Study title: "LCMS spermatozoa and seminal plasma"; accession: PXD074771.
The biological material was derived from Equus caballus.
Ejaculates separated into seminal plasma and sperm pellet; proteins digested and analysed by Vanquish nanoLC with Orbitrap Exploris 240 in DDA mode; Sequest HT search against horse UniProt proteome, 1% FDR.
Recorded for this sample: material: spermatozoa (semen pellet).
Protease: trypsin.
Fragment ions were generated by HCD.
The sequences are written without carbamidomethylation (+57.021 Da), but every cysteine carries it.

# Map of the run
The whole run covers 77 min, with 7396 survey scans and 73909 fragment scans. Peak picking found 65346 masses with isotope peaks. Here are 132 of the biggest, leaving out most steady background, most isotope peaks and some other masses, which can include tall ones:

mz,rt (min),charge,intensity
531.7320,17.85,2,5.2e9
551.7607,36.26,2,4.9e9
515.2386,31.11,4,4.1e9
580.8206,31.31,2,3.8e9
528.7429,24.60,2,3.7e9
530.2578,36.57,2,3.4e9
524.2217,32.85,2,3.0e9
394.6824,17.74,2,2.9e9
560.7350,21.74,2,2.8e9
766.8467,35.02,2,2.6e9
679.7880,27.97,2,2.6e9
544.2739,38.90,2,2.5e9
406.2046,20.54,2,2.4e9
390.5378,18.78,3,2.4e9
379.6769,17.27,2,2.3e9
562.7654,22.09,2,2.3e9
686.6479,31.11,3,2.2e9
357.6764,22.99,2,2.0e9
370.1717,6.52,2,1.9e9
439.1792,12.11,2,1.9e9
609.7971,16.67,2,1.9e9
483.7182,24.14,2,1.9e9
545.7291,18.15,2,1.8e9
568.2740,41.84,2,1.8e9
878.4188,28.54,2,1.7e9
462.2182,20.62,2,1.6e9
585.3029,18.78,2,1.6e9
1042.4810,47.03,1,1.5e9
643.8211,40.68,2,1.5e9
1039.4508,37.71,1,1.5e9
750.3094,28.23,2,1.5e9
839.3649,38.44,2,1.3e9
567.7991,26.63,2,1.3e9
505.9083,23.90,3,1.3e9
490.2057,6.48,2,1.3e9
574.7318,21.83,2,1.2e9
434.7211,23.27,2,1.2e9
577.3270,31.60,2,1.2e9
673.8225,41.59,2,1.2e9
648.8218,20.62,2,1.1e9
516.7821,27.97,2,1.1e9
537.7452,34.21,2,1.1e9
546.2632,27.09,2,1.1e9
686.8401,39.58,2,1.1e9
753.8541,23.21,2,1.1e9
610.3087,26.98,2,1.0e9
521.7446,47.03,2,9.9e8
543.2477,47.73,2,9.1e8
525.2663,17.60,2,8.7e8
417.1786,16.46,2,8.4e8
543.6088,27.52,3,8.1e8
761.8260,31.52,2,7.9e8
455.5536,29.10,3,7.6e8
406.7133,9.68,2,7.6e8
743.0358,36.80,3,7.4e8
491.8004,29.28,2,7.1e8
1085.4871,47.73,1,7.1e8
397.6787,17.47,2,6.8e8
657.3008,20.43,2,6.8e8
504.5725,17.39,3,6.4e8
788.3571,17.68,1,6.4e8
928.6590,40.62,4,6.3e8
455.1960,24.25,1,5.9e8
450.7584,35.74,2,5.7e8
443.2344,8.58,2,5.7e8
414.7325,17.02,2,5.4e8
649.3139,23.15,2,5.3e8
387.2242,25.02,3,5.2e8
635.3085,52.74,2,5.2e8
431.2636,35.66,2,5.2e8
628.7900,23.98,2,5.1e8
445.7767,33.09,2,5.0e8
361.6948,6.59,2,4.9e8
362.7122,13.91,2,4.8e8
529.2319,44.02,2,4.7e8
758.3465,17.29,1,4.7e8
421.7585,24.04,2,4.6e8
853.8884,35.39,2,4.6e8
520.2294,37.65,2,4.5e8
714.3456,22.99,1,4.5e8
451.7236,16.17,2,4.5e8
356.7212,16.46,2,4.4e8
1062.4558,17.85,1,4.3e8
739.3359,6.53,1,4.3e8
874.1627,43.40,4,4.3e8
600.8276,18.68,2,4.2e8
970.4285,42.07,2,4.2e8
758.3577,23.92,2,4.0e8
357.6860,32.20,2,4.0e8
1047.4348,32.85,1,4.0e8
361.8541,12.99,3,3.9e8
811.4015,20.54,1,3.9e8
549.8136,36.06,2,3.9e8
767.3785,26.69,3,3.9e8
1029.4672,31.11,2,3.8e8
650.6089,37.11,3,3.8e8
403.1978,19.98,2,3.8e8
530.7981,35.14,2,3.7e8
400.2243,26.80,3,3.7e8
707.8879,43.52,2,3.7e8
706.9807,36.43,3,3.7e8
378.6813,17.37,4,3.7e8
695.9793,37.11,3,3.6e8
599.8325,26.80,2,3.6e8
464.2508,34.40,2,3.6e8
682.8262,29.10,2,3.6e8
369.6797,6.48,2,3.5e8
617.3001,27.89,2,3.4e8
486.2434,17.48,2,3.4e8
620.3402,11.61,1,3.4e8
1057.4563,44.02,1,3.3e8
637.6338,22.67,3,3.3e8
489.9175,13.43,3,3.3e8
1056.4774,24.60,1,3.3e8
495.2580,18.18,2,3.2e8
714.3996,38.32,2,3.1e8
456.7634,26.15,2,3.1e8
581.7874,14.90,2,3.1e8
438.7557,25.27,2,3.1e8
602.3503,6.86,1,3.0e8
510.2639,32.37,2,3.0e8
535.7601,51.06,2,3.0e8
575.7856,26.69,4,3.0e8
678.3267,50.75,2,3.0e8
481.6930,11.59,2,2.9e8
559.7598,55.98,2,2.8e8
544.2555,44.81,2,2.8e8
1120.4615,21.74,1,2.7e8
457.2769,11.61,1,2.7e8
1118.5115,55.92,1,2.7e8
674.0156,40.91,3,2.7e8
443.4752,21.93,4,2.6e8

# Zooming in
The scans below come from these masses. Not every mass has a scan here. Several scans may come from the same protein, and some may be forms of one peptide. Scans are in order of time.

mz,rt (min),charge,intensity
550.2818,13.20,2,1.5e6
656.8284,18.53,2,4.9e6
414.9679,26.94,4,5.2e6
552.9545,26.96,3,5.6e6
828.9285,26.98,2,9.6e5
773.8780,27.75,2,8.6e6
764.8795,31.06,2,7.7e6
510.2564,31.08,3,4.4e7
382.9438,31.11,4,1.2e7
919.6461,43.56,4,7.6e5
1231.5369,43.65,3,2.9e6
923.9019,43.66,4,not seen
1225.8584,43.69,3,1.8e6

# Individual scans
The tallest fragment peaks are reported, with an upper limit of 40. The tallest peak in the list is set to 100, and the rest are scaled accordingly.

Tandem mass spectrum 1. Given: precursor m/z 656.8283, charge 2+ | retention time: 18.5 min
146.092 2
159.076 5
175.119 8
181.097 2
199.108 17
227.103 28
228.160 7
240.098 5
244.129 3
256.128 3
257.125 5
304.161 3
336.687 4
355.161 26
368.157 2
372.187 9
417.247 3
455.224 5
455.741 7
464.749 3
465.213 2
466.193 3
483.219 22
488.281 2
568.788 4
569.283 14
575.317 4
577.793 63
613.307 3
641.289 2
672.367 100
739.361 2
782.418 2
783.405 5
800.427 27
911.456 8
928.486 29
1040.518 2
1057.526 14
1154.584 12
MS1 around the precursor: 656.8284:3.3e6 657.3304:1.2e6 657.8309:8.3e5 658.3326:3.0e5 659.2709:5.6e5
ID: SAPEQQPSALER 0.99
Assignments: 175.12 (y1) | 304.16 (y2) | 417.25 (y3) | 488.28 (y4) | 575.32 (y5) | 672.37 (y6) | 336.69 (y6++) | 800.43 (y7) | 928.49 (y8) | 464.75 (y8++) | 1057.53 (y9) | 1154.58 (y10) | 577.79 (y10++) | 613.31 (y11++) | 159.08 (b2) | 256.13 (b3) | 641.29 (b6) | 782.42 (y7-H2O) | 783.41 (y7-NH3) | 911.46 (y8-NH3) | 455.74 (y8-H2O++) | 568.79 (y10-H2O++) | 569.28 (y10-NH3++) | 199.11 (int PE-CO) | 227.10 (int PE) | 257.13 (int QQ) | 355.16 (int PEQ) | 483.22 (int PEQQ)

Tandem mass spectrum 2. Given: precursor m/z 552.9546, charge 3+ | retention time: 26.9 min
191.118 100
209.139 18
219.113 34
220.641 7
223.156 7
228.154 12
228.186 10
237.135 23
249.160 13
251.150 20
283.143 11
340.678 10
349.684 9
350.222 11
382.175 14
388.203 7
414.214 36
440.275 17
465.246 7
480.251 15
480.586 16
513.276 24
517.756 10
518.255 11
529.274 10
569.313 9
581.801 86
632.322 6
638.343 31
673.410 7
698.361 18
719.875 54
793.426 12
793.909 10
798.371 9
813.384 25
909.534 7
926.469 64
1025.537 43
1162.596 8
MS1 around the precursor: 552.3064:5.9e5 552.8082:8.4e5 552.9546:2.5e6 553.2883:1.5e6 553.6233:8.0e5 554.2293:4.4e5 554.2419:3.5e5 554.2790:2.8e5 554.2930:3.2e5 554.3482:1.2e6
ID: AFYLHVLDEEHRK 0.99
Assignments: 440.28 (y3) | 220.64 (y3++) | 569.31 (y4) | 698.36 (y5) | 349.68 (y5++) | 813.38 (y6) | 926.47 (y7) | 1025.54 (y8) | 513.28 (y8++) | 1162.60 (y9) | 581.80 (y9++) | 638.34 (y10++) | 719.88 (y11++) | 529.27 (y12+++) | 219.11 (b2) | 382.18 (b3) | 632.32 (b5) | 480.25 (b8++) | 340.68 (y5-H2O++) | 191.12 (a2) | 209.14 (int HV-CO) | 223.16 (int LH-CO) | 237.14 (int HV) | 251.15 (int LH) | 414.21 (int YLH) | 465.25 (int HVLD)

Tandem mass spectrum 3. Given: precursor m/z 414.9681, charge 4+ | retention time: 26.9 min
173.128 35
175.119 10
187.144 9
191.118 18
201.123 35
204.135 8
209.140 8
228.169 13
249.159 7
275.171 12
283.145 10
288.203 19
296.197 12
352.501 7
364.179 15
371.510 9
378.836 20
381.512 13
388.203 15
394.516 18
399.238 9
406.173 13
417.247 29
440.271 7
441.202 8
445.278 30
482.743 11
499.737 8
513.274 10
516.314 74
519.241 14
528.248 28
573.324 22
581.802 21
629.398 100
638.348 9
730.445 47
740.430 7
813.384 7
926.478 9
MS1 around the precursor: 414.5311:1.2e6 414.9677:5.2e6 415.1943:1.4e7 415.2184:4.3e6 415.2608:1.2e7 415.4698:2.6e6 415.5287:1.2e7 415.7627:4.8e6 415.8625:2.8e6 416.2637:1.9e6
Same neutral mass as scan 2, at another charge and at about the same time. Recurring here: that scan's y3, y6, y7, y8++, y9++ and y10++.
ID: AFYLHVLDEEHRK 0.90
Assignments: 440.27 (y3) | 813.38 (y6) | 926.48 (y7) | 513.27 (y8++) | 581.80 (y9++) | 388.20 (y9+++) | 638.35 (y10++) | 191.12 (a2)
Looks chimeric with: VTIAGLAGK (2+), giving 201.12 (b2) | 204.14 (y2) | 275.17 (y3) | 445.28 (y5) | 516.31 (y6) | 629.40 (y7) | 730.45 (y8)

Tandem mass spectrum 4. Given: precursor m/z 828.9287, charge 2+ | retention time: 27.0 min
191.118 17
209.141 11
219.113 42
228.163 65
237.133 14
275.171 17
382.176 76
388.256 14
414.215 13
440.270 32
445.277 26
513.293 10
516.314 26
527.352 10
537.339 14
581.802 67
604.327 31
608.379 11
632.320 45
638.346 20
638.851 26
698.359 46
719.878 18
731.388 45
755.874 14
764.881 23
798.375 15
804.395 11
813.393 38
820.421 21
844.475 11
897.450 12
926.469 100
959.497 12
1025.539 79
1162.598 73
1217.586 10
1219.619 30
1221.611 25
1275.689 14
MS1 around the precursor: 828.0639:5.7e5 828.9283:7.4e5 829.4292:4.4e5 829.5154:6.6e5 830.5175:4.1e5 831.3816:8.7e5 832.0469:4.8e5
Same neutral mass as scan 3, in a different charge state and at about the same time. The peaks in common include that scan's y3, y6, y7, y9++ and y10++.
ID: AFYLHVLDEEHRK 0.99
Assignments: 440.27 (y3) | 698.36 (y5) | 813.39 (y6) | 926.47 (y7) | 1025.54 (y8) | 1162.60 (y9) | 581.80 (y9++) | 1275.69 (y10) | 638.35 (y10++) | 719.88 (y11++) | 219.11 (b2) | 382.18 (b3) | 632.32 (b5) | 731.39 (b6) | 844.48 (b7) | 959.50 (b8) | 1217.59 (b10) | 755.87 (b12++) | 191.12 (a2) | 604.33 (a5) | 820.42 (p-NH3++) | 209.14 (int HV-CO) | 237.13 (int HV) | 414.22 (int YLH) | 638.85 (y10++ M+1)

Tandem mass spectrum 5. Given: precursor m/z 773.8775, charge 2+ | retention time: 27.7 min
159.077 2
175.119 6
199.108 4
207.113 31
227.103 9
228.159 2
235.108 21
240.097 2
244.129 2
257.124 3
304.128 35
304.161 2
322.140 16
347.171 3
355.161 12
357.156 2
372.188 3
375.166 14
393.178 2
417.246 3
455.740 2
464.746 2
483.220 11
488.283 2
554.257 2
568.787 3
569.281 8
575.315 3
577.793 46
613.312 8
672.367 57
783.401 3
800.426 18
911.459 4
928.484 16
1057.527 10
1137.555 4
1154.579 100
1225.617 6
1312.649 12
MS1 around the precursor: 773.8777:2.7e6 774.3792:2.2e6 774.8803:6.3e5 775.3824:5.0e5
Compared with scan 1, the neutral mass is about 234.10 Da heavier. Recurring here: scan 1's y6, y7, y8, y8++, y9, y10, y10++ and y11++. Moved by the same mass: that scan's b2 to 393.18 (b4 here).
ID: SFSAPEQQPSALER 0.99
Assignments: 175.12 (y1) | 304.16 (y2) | 417.25 (y3) | 488.28 (y4) | 575.32 (y5) | 672.37 (y6) | 800.43 (y7) | 928.48 (y8) | 464.75 (y8++) | 1057.53 (y9) | 1154.58 (y10) | 577.79 (y10++) | 1225.62 (y11) | 613.31 (y11++) | 1312.65 (y12) | 235.11 (b2) | 322.14 (b3) | 393.18 (b4) | 783.40 (y7-NH3) | 911.46 (y8-NH3) | 455.74 (y8-H2O++) | 1137.56 (y10-NH3) | 568.79 (y10-H2O++) | 569.28 (y10-NH3++) | 304.13 (b3-H2O) | 375.17 (b4-H2O) | 207.11 (a2) | 159.08 (int SA) | 199.11 (int PE-CO) | 227.10 (int PE) | 257.12 (int QQ) | 355.16 (int PEQ) | 483.22 (int PEQQ)

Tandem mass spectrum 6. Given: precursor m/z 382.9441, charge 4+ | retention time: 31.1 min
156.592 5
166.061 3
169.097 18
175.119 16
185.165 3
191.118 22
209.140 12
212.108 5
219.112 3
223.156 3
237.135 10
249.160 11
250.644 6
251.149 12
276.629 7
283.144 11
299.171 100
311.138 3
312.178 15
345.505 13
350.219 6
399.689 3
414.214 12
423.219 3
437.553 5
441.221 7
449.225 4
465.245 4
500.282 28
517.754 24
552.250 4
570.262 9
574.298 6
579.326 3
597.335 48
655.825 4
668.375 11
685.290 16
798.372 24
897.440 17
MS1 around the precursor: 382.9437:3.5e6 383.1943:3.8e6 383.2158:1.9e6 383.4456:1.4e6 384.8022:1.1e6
Relative to scan 2, the neutral mass is about 128.09 Da lighter. Shared peaks include scan 2's b2. Shifted by that mass, divided by the ion's charge: scan 2's y3 to 312.18 (y2 here), y3++ to 156.59 (y2++ here), y4 to 441.22 (y3 here), y5 to 570.26 (y4 here), y6 to 685.29 (y5 here).
ID: AFYLHVLDEEHR 0.99
Assignments: 175.12 (y1) | 312.18 (y2) | 156.59 (y2++) | 441.22 (y3) | 570.26 (y4) | 685.29 (y5) | 798.37 (y6) | 399.69 (y6++) | 897.44 (y7) | 449.23 (y7++) | 517.75 (y8++) | 345.51 (y8+++) | 574.30 (y9++) | 655.83 (y10++) | 437.55 (y10+++) | 219.11 (b2) | 212.11 (y3-H2O++) | 552.25 (y4-H2O) | 276.63 (y4-H2O++) | 191.12 (a2) | 209.14 (int HV-CO) | 223.16 (int LH-CO) | 237.14 (int HV) | 251.15 (int LH) | 283.14 (int FY-CO) | 311.14 (int FY) | 350.22 (int LHV) | 414.21 (int YLH) | 465.25 (int HVLD)

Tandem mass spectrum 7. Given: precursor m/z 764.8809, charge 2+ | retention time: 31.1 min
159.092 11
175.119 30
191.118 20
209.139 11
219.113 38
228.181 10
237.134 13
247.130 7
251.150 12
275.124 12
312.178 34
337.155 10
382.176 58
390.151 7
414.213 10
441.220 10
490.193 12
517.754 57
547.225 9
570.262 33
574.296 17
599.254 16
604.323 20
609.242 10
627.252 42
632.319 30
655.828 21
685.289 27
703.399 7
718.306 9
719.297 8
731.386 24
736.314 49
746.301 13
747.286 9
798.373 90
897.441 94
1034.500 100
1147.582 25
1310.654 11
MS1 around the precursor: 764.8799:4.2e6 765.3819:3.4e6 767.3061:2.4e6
Same neutral mass as scan 6, in a different charge state and at about the same time. The peaks in common include that scan's y3, y4, y5, y6, y7, y8++, y9++ and y10++.
ID: AFYLHVLDEEHR 0.99
Assignments: 175.12 (y1) | 312.18 (y2) | 441.22 (y3) | 570.26 (y4) | 685.29 (y5) | 798.37 (y6) | 897.44 (y7) | 1034.50 (y8) | 517.75 (y8++) | 1147.58 (y9) | 574.30 (y9++) | 1310.65 (y10) | 655.83 (y10++) | 219.11 (b2) | 382.18 (b3) | 632.32 (b5) | 731.39 (b6) | 191.12 (a2) | 604.32 (a5) | 209.14 (int HV-CO) | 237.13 (int HV) | 251.15 (int LH) | 414.21 (int YLH)

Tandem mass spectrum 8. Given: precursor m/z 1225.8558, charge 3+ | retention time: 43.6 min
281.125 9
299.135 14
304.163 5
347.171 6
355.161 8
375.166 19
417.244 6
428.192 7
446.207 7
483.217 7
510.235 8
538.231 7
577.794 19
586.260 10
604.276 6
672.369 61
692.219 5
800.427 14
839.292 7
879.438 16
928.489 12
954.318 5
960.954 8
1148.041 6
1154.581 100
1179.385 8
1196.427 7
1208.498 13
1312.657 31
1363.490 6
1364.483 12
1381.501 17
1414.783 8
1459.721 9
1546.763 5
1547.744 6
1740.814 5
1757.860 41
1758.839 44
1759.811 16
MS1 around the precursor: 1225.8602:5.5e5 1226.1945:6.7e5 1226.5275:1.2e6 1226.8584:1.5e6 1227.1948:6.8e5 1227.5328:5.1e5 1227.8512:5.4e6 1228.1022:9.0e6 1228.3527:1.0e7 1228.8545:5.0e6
Against scan 5, this peptide measures about 2128.81 Da heavier. The peaks in common include that scan's y2, y3, y6, y7, y8, y10, y10++ and y12.
ID: DGPMCMFDNQGGAPNYYPNSFSAPEQQPSALER 0.99
Assignments: 304.16 (y2) | 417.24 (y3) | 672.37 (y6) | 800.43 (y7) | 928.49 (y8) | 1154.58 (y10) | 577.79 (y10++) | 1312.66 (y12) | 1459.72 (y13) | 1546.76 (y14) | 1757.86 (y16) | 879.44 (y16++) | 960.95 (y17++) | 1148.04 (y20++) | 692.22 (b6) | 839.29 (b7) | 954.32 (b8) | 1196.43 (b10) | 1381.50 (b13) | 1740.81 (y16-NH3) | 1179.39 (b10-NH3) | 1363.49 (b13-H2O) | 1364.48 (b13-NH3) | 281.13 (int PNS-H2O) | 299.14 (int PNS) | 355.16 (int PEQ) | 375.17 (int PNY) | 446.21 (int APNY) | 483.22 (int PEQQ) | 538.23 (int PNYY) | 604.28 (int PNSFSA)

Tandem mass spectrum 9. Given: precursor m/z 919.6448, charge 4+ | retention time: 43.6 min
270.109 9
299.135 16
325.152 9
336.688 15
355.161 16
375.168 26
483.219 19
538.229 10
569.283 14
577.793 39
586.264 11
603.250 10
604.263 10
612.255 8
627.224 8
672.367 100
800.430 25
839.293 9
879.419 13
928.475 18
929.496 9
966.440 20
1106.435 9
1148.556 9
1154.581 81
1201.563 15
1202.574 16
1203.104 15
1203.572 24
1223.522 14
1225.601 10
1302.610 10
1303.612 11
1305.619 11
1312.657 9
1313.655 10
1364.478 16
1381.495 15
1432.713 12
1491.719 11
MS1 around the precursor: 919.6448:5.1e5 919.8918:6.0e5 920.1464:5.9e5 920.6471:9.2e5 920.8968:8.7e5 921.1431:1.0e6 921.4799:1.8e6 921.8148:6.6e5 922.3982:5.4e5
Same neutral mass as scan 8, in a different charge state and at about the same time. Recurring here: that scan's b13, y6, y7, y8, y10, y10++, y12 and y16++.
ID: DGPMCMFDNQGGAPNYYPNSFSAPEQQPSALER 0.90
Assignments: 672.37 (y6) | 336.69 (y6++) | 800.43 (y7) | 928.48 (y8) | 1154.58 (y10) | 577.79 (y10++) | 1225.60 (y11) | 1312.66 (y12) | 879.42 (y16++) | 270.11 (b3) | 839.29 (b7) | 1381.50 (b13) | 569.28 (y10-NH3++) | 1203.57 (y22-NH3++) | 1364.48 (b13-NH3) | 299.14 (int PNS) | 355.16 (int PEQ) | 375.17 (int PNY) | 483.22 (int PEQQ) | 538.23 (int PNYY) | 1313.66 (y12 M+1)

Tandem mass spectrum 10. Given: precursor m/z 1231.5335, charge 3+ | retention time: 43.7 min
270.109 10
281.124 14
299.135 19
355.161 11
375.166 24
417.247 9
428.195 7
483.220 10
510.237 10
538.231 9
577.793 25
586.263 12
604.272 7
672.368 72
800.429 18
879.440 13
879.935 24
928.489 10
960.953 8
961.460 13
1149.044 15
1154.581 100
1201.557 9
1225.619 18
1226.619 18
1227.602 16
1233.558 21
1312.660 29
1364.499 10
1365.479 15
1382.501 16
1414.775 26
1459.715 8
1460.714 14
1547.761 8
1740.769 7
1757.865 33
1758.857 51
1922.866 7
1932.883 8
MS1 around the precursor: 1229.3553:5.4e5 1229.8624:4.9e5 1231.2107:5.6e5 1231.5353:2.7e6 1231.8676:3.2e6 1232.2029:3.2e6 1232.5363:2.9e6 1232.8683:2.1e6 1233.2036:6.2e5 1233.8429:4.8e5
ID: DGPMCM[Oxidation]FDNQGGAPNYYPNSFSAPEQQPSALER picked at isotope +1 0.45; or DGPM[Oxidation]CMFDNQGGAPNYYPNSFSAPEQQPSALER picked at isotope +1 0.30; or another sequence or form 0.25
Assignments (first sequence): 417.25 (y3) | 672.37 (y6) | 800.43 (y7) | 928.49 (y8) | 1154.58 (y10) | 577.79 (y10++) | 1225.62 (y11) | 1312.66 (y12) | 1459.72 (y13) | 1757.87 (y16) | 879.44 (y16++) | 960.95 (y17++) | 270.11 (b3) | 281.12 (int PNS-H2O) | 299.14 (int PNS) | 355.16 (int PEQ) | 375.17 (int PNY) | 483.22 (int PEQQ) | 538.23 (int PNYY) | 604.27 (int PNSFSA) | 879.94 (y16++ M+1) | 961.46 (y17++ M+1) | 1226.62 (y11 M+1) | 1460.71 (y13 M+1) | 1758.86 (y16 M+1)

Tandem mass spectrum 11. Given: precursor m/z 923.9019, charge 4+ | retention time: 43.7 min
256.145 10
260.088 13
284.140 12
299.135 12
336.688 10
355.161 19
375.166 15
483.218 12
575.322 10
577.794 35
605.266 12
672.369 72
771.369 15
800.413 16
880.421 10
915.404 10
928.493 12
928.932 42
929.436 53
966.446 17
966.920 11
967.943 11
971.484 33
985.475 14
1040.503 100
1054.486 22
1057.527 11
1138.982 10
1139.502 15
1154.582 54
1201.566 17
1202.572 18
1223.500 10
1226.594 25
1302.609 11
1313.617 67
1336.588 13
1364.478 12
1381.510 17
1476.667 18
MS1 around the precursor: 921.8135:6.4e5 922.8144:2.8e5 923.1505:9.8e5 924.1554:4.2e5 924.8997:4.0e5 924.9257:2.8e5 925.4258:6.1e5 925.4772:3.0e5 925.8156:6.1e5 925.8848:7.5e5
ID: DGPMCM[Oxidation]FDNQGGAPNYYPNSFSAPEQQPSALER picked at isotope +1 0.20; or DGPM[Oxidation]CMFDNQGGAPNYYPNSFSAPEQQPSALER picked at isotope +1 0.20; or DGPMCMFDNQGGAP[Oxidation]NYYPNSFSAPEQQPSALER picked at isotope +1 0.05; or DGPMCMFDNQGGAPNYYP[Oxidation]NSFSAPEQQPSALER picked at isotope +1 0.05; or another sequence or form 0.50
Assignments (first sequence): 575.32 (y5) | 672.37 (y6) | 336.69 (y6++) | 928.49 (y8) | 1057.53 (y9) | 1154.58 (y10) | 577.79 (y10++) | 1040.50 (y9-NH3) | 299.14 (int PNS) | 355.16 (int PEQ) | 375.17 (int PNY) | 483.22 (int PEQQ)

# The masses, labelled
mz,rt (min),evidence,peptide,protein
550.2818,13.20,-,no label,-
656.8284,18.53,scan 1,SAPEQQPSALER,CAT
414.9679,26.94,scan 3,AFYLHVLDEEHRK,CAT
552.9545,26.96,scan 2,AFYLHVLDEEHRK,CAT
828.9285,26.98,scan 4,AFYLHVLDEEHRK,CAT
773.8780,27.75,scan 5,SFSAPEQQPSALER,CAT
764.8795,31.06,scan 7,AFYLHVLDEEHR,CAT
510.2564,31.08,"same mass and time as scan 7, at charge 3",AFYLHVLDEEHR,CAT
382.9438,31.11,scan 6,AFYLHVLDEEHR,CAT
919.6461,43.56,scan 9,DGPMCMFDNQGGAPNYYPNSFSAPEQQPSALER,CAT
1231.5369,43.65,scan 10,DGPMCM[Oxidation]FDNQGGAPNYYPNSFSAPEQQPSALER picked at isotope +1 (only a guess),"CAT, if the peptide is right"
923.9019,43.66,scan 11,DGPMCM[Oxidation]FDNQGGAPNYYPNSFSAPEQQPSALER picked at isotope +1 (only a guess),"CAT, if the peptide is right"
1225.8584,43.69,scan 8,DGPMCMFDNQGGAPNYYPNSFSAPEQQPSALER,CAT

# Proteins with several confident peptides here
- Scans 1, 2, 3, 4, 5, 6, 7, 8 and 9: 5 peptides of Catalase (CAT, F7D854). These scans cover residues 425-457 and 481-493 of its 563 residues. Scans 10 and 11 may belong here too.